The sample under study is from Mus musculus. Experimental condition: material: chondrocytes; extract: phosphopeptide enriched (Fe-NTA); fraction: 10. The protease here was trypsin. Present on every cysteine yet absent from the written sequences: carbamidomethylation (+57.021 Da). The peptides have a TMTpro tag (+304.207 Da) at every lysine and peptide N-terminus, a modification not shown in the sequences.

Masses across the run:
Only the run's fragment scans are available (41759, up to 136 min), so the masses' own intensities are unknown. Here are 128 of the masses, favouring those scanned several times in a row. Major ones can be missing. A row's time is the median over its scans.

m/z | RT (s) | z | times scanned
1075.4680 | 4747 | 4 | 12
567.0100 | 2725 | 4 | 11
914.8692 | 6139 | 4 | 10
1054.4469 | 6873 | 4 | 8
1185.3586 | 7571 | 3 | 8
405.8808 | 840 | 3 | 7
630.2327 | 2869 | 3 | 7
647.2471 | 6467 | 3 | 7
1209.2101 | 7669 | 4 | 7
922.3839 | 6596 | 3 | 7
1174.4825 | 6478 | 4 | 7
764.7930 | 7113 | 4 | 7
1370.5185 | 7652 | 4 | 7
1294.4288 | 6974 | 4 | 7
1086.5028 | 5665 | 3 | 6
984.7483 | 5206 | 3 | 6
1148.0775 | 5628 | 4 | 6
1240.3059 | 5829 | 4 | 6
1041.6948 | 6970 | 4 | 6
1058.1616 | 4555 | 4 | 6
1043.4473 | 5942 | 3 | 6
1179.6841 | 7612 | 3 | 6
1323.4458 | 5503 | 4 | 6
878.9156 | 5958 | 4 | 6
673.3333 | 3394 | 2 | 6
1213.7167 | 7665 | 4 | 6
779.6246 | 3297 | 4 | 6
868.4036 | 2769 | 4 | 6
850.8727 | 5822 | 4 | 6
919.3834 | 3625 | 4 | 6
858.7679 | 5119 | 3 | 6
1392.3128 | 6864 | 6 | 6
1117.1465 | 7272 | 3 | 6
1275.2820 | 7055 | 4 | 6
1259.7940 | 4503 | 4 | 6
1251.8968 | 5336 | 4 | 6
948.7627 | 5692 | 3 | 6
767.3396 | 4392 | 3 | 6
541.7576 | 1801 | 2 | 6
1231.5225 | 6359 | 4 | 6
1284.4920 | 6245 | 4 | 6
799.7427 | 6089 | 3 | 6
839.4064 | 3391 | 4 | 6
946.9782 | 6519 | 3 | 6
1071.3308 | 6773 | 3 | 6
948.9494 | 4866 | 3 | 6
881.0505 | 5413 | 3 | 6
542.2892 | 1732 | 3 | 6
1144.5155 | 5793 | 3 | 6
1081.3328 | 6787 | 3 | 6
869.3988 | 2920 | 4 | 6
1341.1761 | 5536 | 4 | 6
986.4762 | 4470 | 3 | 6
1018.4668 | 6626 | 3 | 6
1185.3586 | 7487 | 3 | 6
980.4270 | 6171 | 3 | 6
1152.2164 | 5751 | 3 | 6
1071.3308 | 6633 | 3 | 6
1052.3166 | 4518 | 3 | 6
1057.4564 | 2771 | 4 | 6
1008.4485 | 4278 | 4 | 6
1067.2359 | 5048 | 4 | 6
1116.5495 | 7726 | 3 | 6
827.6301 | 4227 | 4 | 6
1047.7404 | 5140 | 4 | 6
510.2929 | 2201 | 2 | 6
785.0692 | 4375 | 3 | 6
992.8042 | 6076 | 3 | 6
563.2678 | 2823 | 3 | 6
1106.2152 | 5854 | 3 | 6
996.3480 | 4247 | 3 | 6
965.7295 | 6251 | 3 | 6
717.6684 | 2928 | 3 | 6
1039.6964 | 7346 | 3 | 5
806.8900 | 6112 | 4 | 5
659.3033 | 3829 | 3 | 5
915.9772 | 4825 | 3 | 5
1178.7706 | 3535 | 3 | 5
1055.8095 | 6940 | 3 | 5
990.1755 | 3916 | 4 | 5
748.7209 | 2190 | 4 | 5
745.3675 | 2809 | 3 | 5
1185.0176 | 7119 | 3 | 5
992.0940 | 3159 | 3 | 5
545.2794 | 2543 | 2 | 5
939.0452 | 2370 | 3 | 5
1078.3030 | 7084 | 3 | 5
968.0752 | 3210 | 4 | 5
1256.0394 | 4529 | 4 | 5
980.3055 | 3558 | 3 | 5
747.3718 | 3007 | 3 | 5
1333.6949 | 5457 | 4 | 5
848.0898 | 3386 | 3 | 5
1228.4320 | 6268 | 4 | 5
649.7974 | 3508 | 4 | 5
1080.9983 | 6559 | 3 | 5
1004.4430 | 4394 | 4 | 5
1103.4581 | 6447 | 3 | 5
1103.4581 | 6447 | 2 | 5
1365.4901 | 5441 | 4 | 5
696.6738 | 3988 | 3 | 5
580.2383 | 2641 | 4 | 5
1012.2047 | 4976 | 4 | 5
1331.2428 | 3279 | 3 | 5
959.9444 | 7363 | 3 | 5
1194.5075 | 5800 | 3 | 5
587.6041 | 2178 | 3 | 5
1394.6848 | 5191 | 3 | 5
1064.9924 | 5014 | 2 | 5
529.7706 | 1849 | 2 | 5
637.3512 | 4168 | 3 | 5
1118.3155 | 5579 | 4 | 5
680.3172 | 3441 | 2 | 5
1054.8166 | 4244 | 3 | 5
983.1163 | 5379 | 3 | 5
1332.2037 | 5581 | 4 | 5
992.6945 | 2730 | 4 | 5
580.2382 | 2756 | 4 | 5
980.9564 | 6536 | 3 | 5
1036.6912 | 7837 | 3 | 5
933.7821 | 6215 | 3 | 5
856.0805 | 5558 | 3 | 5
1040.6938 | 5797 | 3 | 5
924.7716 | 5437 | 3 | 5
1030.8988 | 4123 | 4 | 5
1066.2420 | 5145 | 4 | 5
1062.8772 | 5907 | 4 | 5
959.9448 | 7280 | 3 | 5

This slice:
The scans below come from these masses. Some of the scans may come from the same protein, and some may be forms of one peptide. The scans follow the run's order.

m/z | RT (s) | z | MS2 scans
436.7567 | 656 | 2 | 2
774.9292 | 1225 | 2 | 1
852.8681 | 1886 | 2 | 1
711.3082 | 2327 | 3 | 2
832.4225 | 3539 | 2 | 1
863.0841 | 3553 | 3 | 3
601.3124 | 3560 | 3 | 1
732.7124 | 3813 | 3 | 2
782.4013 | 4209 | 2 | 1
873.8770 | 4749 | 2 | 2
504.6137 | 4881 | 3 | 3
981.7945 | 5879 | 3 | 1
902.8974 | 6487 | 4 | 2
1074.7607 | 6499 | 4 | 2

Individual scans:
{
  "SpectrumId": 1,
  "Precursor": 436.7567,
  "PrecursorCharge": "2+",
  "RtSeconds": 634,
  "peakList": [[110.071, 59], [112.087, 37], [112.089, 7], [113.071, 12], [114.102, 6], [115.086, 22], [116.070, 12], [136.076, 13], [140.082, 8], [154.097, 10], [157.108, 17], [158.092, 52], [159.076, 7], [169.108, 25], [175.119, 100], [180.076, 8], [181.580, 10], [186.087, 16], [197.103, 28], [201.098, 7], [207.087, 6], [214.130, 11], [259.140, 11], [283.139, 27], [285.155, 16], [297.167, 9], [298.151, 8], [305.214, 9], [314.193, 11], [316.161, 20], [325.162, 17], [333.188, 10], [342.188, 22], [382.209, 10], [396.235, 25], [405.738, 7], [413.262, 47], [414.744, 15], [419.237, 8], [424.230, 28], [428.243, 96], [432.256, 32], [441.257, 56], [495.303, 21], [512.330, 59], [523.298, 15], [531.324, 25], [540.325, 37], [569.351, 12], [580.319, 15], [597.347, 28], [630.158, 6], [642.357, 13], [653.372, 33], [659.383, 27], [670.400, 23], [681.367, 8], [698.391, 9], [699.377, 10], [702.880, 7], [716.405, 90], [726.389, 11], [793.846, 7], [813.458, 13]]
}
Suggested sequence: unidentified

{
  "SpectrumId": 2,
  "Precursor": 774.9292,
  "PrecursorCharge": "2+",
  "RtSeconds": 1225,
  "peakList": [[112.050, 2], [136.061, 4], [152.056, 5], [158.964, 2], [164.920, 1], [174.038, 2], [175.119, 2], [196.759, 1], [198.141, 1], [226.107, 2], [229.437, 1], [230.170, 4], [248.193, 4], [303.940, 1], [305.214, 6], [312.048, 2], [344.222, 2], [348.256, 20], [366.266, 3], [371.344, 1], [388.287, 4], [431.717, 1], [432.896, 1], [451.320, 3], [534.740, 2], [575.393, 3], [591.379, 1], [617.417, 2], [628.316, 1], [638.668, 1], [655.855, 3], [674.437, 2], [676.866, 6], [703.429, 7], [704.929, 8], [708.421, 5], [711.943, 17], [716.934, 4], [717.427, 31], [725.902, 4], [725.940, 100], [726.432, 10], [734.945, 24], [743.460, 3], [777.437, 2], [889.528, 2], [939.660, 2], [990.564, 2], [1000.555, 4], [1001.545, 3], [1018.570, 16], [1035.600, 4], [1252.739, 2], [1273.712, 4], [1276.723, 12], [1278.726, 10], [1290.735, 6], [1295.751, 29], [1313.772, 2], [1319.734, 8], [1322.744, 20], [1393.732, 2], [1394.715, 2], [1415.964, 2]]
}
Suggested sequence: RRGS[Phospho]QEK
Probability correct: 0.95
Protein: Bcl-2-associated transcription factor 1 (Bclaf1, Q8K019)
Fragment assignments: [(725.94, "parent-H3PO4^2"), (305.21, "whole tag"), (708.42, "y3"), (1000.56, "b6-H3PO4"), (451.32, "y1"), (743.46, "b4-H3PO4"), (617.42, "b2"), (990.56, "y6-H3PO4"), (674.44, "b3"), (777.44, "y4-H3PO4")]

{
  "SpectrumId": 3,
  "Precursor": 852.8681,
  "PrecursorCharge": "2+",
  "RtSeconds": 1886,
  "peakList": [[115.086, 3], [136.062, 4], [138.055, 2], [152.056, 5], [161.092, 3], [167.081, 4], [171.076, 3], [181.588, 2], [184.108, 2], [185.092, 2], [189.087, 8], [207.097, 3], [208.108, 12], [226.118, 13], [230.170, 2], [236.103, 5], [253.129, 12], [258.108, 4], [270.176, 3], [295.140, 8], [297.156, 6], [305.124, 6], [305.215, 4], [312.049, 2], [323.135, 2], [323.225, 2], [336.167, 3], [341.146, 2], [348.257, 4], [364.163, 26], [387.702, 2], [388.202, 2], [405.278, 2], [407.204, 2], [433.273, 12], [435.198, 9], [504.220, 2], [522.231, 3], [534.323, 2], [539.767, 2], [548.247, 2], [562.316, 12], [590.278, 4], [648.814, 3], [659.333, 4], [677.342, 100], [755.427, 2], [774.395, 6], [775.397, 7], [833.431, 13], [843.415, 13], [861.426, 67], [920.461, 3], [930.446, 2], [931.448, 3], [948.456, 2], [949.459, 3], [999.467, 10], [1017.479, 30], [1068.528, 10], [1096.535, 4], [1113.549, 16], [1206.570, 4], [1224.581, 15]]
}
Suggested sequence: QEDPSSS[Phospho]PQASTS
Probability correct: 0.98
Protein: Thiamine transporter 1 (Slc19a2, Q9EQN9)
Fragment assignments: [(677.34, "b3"), (861.43, "b5"), (1017.48, "b7-H3PO4"), (843.42, "b5-H2O"), (226.12, "internal PQ"), (833.43, "a5"), (562.32, "b2"), (433.27, "b1"), (189.09, "y2-H2O"), (774.40, "b4"), (297.16, "internal PQA"), (167.08, "internal PS-H2O"), (590.28, "y6"), (305.22, "whole tag"), (659.33, "b3-H2O"), (207.10, "y2"), (920.46, "a6"), (930.45, "b6-H2O"), (534.32, "a2"), (185.09, "internal PS"), (405.28, "a1"), (948.46, "b6")]

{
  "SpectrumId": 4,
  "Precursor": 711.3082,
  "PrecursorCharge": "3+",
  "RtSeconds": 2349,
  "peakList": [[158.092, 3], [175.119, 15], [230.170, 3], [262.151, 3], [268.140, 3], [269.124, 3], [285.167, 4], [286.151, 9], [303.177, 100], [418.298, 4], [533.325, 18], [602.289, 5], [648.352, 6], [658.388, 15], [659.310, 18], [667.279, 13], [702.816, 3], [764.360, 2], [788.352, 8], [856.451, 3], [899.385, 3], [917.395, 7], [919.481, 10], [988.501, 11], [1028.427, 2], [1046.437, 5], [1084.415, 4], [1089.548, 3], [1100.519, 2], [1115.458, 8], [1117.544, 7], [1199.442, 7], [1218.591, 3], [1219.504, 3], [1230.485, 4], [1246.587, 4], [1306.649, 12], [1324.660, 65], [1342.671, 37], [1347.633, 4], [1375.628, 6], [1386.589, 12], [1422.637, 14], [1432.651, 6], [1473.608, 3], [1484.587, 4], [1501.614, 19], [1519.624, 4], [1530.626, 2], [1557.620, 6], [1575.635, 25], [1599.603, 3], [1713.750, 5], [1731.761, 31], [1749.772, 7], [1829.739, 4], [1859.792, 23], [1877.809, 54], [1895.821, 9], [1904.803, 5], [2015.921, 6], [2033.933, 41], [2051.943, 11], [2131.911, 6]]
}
Suggested sequence: IDDRDSEEEGPS[Phospho]N[Deamidated]QR
Probability correct: 0.60
Protein: ATP-dependent RNA helicase DDX54 (Ddx54, Q8K4L0), if the peptide is right
Fragment assignments: [(303.18, "y2"), (1731.76, "b13-H3PO4"), (1501.61, "y13-H3PO4"), (533.33, "b2"), (175.12, "y1"), (1386.59, "y12-H3PO4"), (988.50, "b6-H2O"), (919.48, "b5"), (286.15, "y2-NH3"), (1115.46, "y10-H3PO4"), (1117.54, "b7-H2O"), (1375.63, "b9-H2O"), (1432.65, "b10-H2O"), (2131.91, "parent"), (648.35, "b3"), (285.17, "y2-H2O"), (1230.49, "y11-H3PO4"), (1246.59, "b8-H2O"), (418.30, "b1"), (1829.74, "b13"), (1599.60, "y13"), (158.09, "y1-NH3"), (899.39, "y8-H3PO4"), (1028.43, "y9-H3PO4")]

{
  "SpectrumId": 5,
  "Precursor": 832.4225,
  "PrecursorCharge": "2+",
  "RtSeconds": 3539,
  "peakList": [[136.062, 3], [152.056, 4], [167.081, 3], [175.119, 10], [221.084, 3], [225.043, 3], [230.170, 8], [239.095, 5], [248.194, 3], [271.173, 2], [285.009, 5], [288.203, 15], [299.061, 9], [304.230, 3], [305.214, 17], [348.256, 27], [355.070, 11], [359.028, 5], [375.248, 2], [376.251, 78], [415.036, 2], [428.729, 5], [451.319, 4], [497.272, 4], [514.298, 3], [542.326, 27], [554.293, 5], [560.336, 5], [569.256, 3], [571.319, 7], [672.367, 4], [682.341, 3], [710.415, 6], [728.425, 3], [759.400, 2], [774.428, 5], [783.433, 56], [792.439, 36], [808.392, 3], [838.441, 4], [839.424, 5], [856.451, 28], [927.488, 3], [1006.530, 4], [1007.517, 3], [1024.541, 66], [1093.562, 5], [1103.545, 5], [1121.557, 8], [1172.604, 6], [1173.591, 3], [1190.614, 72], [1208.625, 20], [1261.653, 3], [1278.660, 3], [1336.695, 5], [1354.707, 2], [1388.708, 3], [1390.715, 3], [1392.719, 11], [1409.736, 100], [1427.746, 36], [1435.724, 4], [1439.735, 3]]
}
Suggested sequence: APS[Phospho]PAPSTGPELR
Probability correct: 0.99
Protein: Radiation-inducible immediate-early gene IEX-1 (Ier3, P46694)
Fragment assignments: [(376.25, "b1"), (1190.61, "y12-H3PO4"), (1024.54, "y10"), (783.43, "parent-H3PO4^2"), (856.45, "y8"), (542.33, "b3-H3PO4"), (348.26, "a1"), (305.21, "whole tag"), (288.20, "y2"), (175.12, "y1"), (571.32, "y5"), (710.42, "b5-H3PO4"), (839.42, "y8-NH3"), (554.29, "y5-NH3"), (1093.56, "y11-H3PO4"), (428.73, "y8^2"), (672.37, "y6"), (1006.53, "y10-H2O"), (838.44, "y8-H2O"), (497.27, "y4-NH3"), (927.49, "y9"), (514.30, "y4"), (1278.66, "b11-H3PO4"), (569.26, "internal PSTGPE"), (808.39, "b5"), (1007.52, "y10-NH3"), (271.17, "y2-NH3"), (759.40, "y7")]

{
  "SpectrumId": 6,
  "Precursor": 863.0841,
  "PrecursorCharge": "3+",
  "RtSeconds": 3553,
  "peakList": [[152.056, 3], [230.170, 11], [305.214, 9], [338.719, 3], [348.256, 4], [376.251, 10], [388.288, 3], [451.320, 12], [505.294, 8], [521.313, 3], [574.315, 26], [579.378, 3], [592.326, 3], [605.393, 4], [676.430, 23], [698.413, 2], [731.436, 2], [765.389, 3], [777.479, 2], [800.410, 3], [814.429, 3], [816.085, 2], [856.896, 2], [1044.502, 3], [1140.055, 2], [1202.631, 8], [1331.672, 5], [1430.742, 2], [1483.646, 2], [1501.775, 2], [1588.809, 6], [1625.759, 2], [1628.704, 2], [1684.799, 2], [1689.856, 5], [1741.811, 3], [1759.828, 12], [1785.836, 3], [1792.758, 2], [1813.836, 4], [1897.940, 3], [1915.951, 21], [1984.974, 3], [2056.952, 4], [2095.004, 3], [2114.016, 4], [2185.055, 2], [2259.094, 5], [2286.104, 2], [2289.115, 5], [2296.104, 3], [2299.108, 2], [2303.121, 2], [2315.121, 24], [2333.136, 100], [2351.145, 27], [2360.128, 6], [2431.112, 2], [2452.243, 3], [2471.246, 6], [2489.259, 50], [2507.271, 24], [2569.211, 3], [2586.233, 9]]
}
Suggested sequence: AAHMCSAGLAGVINRM[Oxidation]RES[Phospho]R
Probability correct: 0.35
Lower-ranked matches: AAHM[Oxidation]CSAGLAGVINRMRES[Phospho]R (0.05)
Protein: Hexokinase-4 (Gck, P52792), if the peptide is right
Fragment assignments (top candidate): [(2315.12, "b19-H3PO4"), (376.25, "b1"), (305.21, "whole tag"), (1331.67, "b11"), (348.26, "a1"), (2114.02, "y19-H3PO4"), (1430.74, "b12")]

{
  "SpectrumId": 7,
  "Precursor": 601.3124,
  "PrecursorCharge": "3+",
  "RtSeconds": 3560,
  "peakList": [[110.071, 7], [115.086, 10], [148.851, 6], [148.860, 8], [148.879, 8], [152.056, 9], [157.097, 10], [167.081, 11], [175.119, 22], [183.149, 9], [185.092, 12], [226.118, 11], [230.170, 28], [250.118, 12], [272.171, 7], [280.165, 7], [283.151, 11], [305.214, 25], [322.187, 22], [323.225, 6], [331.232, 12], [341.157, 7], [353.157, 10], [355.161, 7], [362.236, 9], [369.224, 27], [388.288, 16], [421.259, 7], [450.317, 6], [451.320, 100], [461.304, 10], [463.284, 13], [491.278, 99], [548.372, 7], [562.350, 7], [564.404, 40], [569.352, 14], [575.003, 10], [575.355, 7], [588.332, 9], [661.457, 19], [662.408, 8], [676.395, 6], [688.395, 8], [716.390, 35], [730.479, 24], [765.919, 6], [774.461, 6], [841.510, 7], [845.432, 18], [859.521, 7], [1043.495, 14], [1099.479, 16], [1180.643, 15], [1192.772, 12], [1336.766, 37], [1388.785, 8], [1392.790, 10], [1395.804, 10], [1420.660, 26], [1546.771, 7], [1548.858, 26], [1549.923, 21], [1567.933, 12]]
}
Suggested sequence: GEPQEES[Phospho]PLK
Probability correct: 0.99
Protein: Bcl-2-associated transcription factor 1 (Bclaf1, Q8K019)
Fragment assignments: [(451.32, "y1"), (491.28, "b2"), (564.40, "y2"), (716.39, "b4"), (305.21, "whole tag"), (730.48, "y4-H3PO4"), (661.46, "y3"), (845.43, "b5"), (1043.50, "b7-H3PO4"), (463.28, "a2"), (331.23, "y3^2"), (362.24, "b1"), (588.33, "b3"), (688.40, "a4"), (859.52, "y5-H3PO4"), (355.16, "internal EPQ")]

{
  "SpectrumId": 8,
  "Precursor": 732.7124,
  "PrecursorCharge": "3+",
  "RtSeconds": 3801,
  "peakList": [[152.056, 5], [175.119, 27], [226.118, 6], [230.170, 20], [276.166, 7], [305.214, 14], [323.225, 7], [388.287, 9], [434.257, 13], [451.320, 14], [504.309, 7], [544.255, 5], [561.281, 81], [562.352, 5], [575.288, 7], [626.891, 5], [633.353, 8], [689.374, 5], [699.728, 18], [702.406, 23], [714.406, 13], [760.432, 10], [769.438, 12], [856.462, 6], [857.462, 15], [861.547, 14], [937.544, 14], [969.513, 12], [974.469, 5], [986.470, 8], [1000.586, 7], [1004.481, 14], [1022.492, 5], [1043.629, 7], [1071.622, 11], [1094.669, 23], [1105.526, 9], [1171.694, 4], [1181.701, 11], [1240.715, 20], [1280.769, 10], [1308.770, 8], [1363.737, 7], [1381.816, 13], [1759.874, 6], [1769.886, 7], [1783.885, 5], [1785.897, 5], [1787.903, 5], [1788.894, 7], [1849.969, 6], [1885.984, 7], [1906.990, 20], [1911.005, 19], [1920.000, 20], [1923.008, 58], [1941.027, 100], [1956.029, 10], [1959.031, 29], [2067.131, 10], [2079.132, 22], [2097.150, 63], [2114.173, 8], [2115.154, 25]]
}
Suggested sequence: ELKDSVTSS[Phospho]PGMTR
Probability correct: 0.80
Lower-ranked matches: ELKDSVTS[Phospho]SPGMTR (0.15)
Protein: DnaJ homolog subfamily C member 1 (Dnajc1, Q61712)
Fragment assignments (top candidate): [(561.28, "y5"), (175.12, "y1"), (1094.67, "b4"), (305.21, "whole tag"), (1004.48, "y10-H3PO4"), (1381.82, "b7"), (434.26, "b1"), (769.44, "b9-H3PO4^2"), (1181.70, "b5"), (1280.77, "b6"), (276.17, "y2"), (544.26, "y5-NH3")]

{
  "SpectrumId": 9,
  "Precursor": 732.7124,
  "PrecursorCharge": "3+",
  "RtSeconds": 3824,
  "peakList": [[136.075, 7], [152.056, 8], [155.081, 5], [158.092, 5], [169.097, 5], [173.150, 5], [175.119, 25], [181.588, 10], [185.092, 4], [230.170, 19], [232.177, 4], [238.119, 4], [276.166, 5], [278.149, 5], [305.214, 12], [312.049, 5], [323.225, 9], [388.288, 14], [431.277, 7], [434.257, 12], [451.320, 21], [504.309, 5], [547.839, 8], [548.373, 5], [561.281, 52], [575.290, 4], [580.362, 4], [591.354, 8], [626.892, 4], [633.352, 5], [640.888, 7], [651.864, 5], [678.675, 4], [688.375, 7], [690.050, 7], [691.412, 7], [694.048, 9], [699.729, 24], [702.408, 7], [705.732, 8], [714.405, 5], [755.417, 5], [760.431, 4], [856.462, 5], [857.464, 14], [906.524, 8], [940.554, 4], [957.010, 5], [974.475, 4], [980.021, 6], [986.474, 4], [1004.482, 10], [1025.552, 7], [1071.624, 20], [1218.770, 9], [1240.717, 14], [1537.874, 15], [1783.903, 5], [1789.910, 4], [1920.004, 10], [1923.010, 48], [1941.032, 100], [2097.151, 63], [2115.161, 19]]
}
Suggested sequence: ELKDSVTSS[Phospho]PGMTR
Probability correct: 0.80
Lower-ranked matches: ELKDSVTS[Phospho]SPGMTR (0.20)
Protein: DnaJ homolog subfamily C member 1 (Dnajc1, Q61712)
Fragment assignments (top candidate): [(561.28, "y5"), (175.12, "y1"), (1537.87, "b9-H3PO4"), (434.26, "b1"), (305.21, "whole tag"), (1004.48, "y10-H3PO4"), (591.35, "b5^2"), (547.84, "b4^2"), (691.41, "b7^2"), (640.89, "b6^2"), (276.17, "y2"), (158.09, "y1-NH3"), (1789.91, "b11")]

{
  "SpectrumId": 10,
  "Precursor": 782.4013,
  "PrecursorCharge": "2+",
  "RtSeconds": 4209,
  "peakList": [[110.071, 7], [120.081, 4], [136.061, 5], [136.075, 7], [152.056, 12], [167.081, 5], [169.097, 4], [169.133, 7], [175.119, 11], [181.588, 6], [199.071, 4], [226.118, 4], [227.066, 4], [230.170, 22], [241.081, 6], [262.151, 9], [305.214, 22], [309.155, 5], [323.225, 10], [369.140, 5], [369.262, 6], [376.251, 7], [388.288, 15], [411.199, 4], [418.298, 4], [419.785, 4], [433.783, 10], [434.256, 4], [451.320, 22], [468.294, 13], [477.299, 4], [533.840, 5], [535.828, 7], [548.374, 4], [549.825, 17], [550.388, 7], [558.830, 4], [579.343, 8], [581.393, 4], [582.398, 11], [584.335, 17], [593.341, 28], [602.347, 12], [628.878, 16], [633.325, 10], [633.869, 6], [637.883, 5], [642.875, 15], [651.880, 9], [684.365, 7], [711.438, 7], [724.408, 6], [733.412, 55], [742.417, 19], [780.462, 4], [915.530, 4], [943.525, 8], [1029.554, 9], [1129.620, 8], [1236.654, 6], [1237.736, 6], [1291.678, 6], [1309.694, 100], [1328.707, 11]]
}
Suggested sequence: unidentified

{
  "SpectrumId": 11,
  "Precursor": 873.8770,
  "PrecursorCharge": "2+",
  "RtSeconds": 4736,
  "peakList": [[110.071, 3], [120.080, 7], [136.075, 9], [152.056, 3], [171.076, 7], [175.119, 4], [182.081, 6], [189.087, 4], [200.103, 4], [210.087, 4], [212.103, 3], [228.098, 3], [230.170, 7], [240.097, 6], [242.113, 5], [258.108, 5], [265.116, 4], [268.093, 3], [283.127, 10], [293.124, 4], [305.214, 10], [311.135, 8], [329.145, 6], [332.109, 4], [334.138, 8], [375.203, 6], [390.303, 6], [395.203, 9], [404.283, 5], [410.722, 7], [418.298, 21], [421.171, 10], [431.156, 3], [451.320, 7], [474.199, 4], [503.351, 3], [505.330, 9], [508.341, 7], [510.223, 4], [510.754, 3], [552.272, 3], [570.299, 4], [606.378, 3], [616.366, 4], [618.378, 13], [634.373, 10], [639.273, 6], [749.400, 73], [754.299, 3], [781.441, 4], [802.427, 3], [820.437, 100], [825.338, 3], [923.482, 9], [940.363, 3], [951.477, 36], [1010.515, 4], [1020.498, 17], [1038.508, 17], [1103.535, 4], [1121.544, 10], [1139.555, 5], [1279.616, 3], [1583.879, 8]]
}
Suggested sequence: LSEDAMSTAS[Phospho]STY
Probability correct: 0.60
Lower-ranked matches: LSEDAMSTASS[Phospho]TY (0.35)
Protein: Serine/threonine-protein phosphatase 4 regulatory subunit 1 (Ppp4r1, Q8K2V1)
Fragment assignments (top candidate): [(820.44, "b5"), (749.40, "b4"), (951.48, "b6"), (418.30, "b1"), (1038.51, "b7"), (1020.50, "b7-H2O"), (283.13, "y2"), (634.37, "b3"), (1121.54, "b8-H2O"), (305.21, "whole tag"), (136.08, "imm. Y"), (505.33, "b2"), (923.48, "a6"), (171.08, "internal ST-H2O"), (182.08, "y1"), (390.30, "a1"), (1139.56, "b8"), (189.09, "internal ST"), (1010.52, "a7"), (616.37, "b3-H2O"), (510.22, "y5-H3PO4"), (265.12, "y2-H2O"), (332.11, "internal SED"), (1279.62, "b10-H3PO4"), (802.43, "b5-H2O"), (606.38, "a3")]

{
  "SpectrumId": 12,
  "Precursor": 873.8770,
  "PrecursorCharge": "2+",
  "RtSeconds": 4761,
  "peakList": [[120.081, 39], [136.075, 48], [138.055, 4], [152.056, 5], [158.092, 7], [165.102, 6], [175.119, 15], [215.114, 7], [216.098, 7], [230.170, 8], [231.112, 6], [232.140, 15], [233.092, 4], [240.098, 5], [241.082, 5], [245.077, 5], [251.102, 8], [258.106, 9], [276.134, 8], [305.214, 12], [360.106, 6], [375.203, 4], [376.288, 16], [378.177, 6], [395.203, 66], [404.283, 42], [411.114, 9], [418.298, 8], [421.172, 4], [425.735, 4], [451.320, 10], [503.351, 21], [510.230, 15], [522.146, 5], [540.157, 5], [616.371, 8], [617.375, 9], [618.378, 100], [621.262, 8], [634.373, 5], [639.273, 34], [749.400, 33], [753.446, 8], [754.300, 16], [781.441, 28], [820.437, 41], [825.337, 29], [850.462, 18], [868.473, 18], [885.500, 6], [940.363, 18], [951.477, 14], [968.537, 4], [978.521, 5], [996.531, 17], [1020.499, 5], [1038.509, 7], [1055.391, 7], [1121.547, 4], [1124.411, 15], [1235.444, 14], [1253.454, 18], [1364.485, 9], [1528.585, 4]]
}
Suggested sequence: LSEDAMSTASSTY[Phospho]
Probability correct: 0.50
Lower-ranked matches: LSEDAMSTAS[Phospho]STY (0.20); LSEDAMSTASS[Phospho]TY (0.15); LSEDAMSTASST[Phospho]Y (0.10)
Protein: Serine/threonine-protein phosphatase 4 regulatory subunit 1 (Ppp4r1, Q8K2V1)
Fragment assignments (top candidate): [(136.08, "imm. Y"), (820.44, "b5"), (749.40, "b4"), (951.48, "b6"), (305.21, "whole tag"), (418.30, "b1"), (1038.51, "b7"), (1020.50, "b7-H2O"), (634.37, "b3"), (1121.55, "b8-H2O")]

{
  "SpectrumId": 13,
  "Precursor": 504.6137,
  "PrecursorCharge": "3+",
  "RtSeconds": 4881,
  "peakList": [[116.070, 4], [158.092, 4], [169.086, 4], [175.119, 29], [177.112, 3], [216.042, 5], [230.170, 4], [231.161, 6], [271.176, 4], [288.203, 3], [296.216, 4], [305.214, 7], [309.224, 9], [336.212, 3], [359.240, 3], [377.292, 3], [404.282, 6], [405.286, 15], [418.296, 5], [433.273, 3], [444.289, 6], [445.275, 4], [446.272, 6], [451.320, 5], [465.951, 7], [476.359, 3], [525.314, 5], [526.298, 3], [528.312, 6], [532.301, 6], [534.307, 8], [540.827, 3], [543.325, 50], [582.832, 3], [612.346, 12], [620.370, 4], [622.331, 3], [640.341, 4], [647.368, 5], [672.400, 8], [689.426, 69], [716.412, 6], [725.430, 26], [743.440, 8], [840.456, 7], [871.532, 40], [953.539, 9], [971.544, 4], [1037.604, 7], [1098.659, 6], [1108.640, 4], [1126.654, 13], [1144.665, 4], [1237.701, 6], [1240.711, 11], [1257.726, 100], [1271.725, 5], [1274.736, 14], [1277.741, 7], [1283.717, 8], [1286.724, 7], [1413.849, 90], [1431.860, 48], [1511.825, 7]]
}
Suggested sequence: RIDIS[Phospho]PSALR
Probability correct: 0.99
Protein: Bcl-2-associated transcription factor 1 (Bclaf1, Q8K019)
Fragment assignments: [(689.43, "b3"), (543.33, "y5"), (871.53, "b5-H3PO4"), (175.12, "y1"), (725.43, "y7-H3PO4"), (1126.65, "b8-H3PO4"), (612.35, "y6-H3PO4"), (953.54, "y9-H3PO4"), (672.40, "b3-NH3"), (1511.83, "parent"), (840.46, "y8-H3PO4"), (305.21, "whole tag"), (231.16, "b1^2"), (528.31, "b7-H3PO4^2"), (446.27, "y4"), (525.31, "y5-H2O"), (158.09, "y1-NH3"), (271.18, "y2-NH3"), (620.37, "b9-H3PO4^2"), (288.20, "y2"), (526.30, "y5-NH3"), (359.24, "y3"), (336.21, "b3-H2O^2")]

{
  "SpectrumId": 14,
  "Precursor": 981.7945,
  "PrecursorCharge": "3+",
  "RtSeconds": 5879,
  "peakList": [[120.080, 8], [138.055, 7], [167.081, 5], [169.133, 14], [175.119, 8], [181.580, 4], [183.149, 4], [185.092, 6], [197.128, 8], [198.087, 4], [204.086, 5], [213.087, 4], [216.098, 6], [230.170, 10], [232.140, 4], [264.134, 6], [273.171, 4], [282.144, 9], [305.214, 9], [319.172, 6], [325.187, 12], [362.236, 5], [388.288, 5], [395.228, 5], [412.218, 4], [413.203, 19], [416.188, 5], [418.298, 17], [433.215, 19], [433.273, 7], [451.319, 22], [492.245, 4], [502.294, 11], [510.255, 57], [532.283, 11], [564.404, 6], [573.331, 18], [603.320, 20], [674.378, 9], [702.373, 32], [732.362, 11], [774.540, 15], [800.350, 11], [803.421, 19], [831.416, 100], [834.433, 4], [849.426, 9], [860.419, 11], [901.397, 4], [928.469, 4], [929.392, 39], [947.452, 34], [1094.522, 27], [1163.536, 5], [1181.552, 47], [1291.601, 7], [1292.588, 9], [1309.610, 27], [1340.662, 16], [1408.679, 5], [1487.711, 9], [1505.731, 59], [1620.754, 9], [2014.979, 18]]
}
Suggested sequence: GAS[Phospho]AEEPPSLDPVQSFSQEAVNSGR
Probability correct: 0.99
Protein: Chondroitin sulfate proteoglycan 4 (Cspg4, Q8VHY0)
Fragment assignments: [(831.42, "b6-H3PO4"), (1505.73, "y14"), (510.26, "internal PPSLD"), (1181.55, "y11"), (929.39, "b6"), (947.45, "y9"), (702.37, "b5-H3PO4"), (1309.61, "y12"), (1094.52, "y10"), (603.32, "y6"), (413.20, "internal PSLD"), (433.22, "y4"), (2014.98, "y19"), (573.33, "b4-H3PO4"), (1340.66, "b11-H3PO4"), (169.13, "internal PV-CO"), (325.19, "internal PVQ"), (800.35, "b5"), (732.36, "y7"), (532.28, "y5"), (502.29, "b3-H3PO4"), (860.42, "y8"), (1620.75, "y15"), (305.21, "whole tag"), (1292.59, "y12-NH3"), (1487.71, "y14-H2O"), (282.14, "internal PPS"), (120.08, "imm. F"), (197.13, "internal PV"), (175.12, "y1"), (433.27, "b2"), (1291.60, "y12-H2O"), (264.13, "internal PPS-H2O"), (185.09, "internal PS"), (319.17, "y3"), (216.10, "internal QS"), (167.08, "internal PS-H2O"), (362.24, "b1"), (395.23, "internal PPSL"), (1163.54, "y11-H2O"), (1408.68, "y13"), (416.19, "y4-NH3"), (213.09, "internal DP"), (412.22, "internal PVQS"), (901.40, "a6"), (928.47, "b7-H3PO4"), (232.14, "y2"), (198.09, "internal QS-H2O")]

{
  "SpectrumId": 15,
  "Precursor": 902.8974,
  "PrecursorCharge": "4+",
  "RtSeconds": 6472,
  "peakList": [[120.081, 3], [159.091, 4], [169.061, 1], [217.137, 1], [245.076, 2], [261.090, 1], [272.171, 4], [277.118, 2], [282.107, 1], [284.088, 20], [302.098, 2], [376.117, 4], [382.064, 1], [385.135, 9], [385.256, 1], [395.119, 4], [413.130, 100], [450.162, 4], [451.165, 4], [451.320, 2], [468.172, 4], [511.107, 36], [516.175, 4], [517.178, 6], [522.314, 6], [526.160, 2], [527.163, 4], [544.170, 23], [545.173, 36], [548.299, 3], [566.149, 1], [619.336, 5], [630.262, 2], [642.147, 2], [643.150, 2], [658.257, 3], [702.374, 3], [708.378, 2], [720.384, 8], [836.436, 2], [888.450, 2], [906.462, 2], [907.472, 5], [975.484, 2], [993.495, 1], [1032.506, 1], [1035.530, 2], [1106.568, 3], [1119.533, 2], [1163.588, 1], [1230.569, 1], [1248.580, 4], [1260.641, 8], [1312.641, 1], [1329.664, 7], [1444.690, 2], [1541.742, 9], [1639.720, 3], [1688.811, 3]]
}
Suggested sequence: GGEATWSGS[Phospho]EFEISFPDS[Phospho]PGAQAQADHLPR
Probability correct: 0.70
Lower-ranked matches: GGEATWSGSEFEIS[Phospho]FPDS[Phospho]PGAQAQADHLPR (0.20); GGEATWS[Phospho]GSEFEISFPDS[Phospho]PGAQAQADHLPR (0.05)
Protein: Golgi reassembly-stacking protein 1 (Gorasp1, Q91X51)
Fragment assignments (top candidate): [(1541.74, "y15-H3PO4"), (1260.64, "y12"), (720.38, "b5"), (1329.66, "y13-H3PO4"), (522.31, "y4"), (619.34, "b4"), (907.47, "y8"), (272.17, "y2"), (1248.58, "b10-H3PO4"), (159.09, "imm. W"), (548.30, "b3"), (702.37, "b5-H2O"), (1106.57, "y10"), (120.08, "imm. F"), (1688.81, "y16-H3PO4"), (1639.72, "y15"), (1035.53, "y9"), (888.45, "b6-H2O"), (708.38, "y6"), (836.44, "y7"), (906.46, "b6"), (1444.69, "y14-H3PO4"), (975.48, "b7-H2O"), (1119.53, "b9-H3PO4"), (993.50, "b7"), (1163.59, "y11"), (1032.51, "b8-H2O"), (385.26, "y3")]

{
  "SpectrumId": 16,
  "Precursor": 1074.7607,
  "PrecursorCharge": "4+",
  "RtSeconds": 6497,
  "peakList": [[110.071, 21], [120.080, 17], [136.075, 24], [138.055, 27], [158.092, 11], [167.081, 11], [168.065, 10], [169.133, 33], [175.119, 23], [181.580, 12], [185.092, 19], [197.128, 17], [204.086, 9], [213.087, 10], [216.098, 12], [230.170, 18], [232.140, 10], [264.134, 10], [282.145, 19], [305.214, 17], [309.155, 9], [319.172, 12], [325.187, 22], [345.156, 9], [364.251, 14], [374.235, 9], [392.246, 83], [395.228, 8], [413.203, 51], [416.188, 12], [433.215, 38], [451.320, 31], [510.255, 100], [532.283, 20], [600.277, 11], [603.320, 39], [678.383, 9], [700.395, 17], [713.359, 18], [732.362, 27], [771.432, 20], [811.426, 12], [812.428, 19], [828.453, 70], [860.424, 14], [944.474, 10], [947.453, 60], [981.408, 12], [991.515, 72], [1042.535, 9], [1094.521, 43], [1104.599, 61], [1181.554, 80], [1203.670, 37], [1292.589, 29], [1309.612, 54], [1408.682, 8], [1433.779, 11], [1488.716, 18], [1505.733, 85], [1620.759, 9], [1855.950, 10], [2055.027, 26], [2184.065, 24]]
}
Suggested sequence: SPPNAGYLVMVSHGAS[Phospho]AEEPPSLDPVQSFSQEAVNSGR
Probability correct: 0.50
Lower-ranked matches: SPPNAGYLVMVS[Phospho]HGASAEEPPSLDPVQSFSQEAVNSGR (0.45)
Protein: Chondroitin sulfate proteoglycan 4 (Cspg4, Q8VHY0)
Fragment assignments (top candidate): [(510.26, "internal PPSLD"), (1505.73, "y14"), (392.25, "b1"), (1181.55, "y11"), (991.52, "b7"), (828.45, "b6"), (1104.60, "b8"), (947.45, "y9"), (1309.61, "y12"), (413.20, "internal PSLD"), (1094.52, "y10"), (603.32, "y6"), (433.22, "y4"), (1203.67, "b9"), (169.13, "internal PV-CO"), (1292.59, "y12-NH3"), (732.36, "y7"), (2055.03, "b18-H3PO4"), (136.08, "imm. Y"), (2184.07, "b19-H3PO4"), (175.12, "y1"), (325.19, "internal PVQ"), (110.07, "imm. H"), (771.43, "b5"), (532.28, "y5"), (282.15, "internal PPS"), (185.09, "internal PS"), (1488.72, "y14-NH3"), (700.40, "b4"), (197.13, "internal PV"), (120.08, "imm. F"), (305.21, "whole tag"), (364.25, "a1"), (860.42, "y8"), (811.43, "b6-NH3"), (416.19, "y4-NH3"), (216.10, "internal QS"), (319.17, "y3"), (167.08, "internal PS-H2O"), (600.28, "internal PPNAGY"), (1433.78, "b11"), (158.09, "y1-NH3"), (264.13, "internal PPS-H2O"), (232.14, "y2"), (213.09, "internal DP"), (309.16, "internal PPN"), (1620.76, "y15"), (395.23, "internal PPSL"), (1408.68, "y13")]

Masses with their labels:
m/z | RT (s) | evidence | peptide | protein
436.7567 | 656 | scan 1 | not assigned | -
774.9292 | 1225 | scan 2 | RRGS[Phospho]QEK | Bclaf1
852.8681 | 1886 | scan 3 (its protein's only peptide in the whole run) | QEDPSSS[Phospho]PQASTS | Slc19a2 (rests on one peptide)
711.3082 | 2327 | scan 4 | IDDRDSEEEGPS[Phospho]N[Deamidated]QR (uncertain) | Ddx54, if the peptide is right
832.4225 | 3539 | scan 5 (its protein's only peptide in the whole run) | APS[Phospho]PAPSTGPELR | Ier3 (rests on one peptide)
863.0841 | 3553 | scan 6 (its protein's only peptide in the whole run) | AAHMCSAGLAGVINRM[Oxidation]RES[Phospho]R (only a guess) | Gck, if the peptide is right (rests on one peptide)
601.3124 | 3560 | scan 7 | GEPQEES[Phospho]PLK | Bclaf1
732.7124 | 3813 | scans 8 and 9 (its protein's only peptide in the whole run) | ELKDSVTSS[Phospho]PGMTR (site uncertain) | Dnajc1 (rests on one peptide)
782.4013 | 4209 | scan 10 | not assigned | -
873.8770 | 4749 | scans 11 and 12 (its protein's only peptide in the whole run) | LSEDAMSTAS[Phospho]STY (site uncertain) | Ppp4r1 (rests on one peptide)
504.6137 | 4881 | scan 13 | RIDIS[Phospho]PSALR | Bclaf1
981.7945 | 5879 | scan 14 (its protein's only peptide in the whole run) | GAS[Phospho]AEEPPSLDPVQSFSQEAVNSGR | Cspg4 (rests on one peptide)
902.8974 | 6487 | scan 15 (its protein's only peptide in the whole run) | GGEATWSGS[Phospho]EFEISFPDS[Phospho]PGAQAQADHLPR (site uncertain) | Gorasp1 (rests on one peptide)
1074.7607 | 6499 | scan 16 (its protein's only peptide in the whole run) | SPPNAGYLVMVSHGAS[Phospho]AEEPPSLDPVQSFSQEAVNSGR (site uncertain) | Cspg4 (rests on one peptide)

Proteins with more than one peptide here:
- Scans 2, 7 and 13: 3 peptides of Bcl-2-associated transcription factor 1 (Bclaf1, Q8K019). These scans cover residues 158-164, 171-180 and 652-661 of its 919 residues.
- Scans 14 and 16: 2 peptides of Chondroitin sulfate proteoglycan 4 (Cspg4, Q8VHY0). These scans cover residues 1285-1322 of its 2327 residues.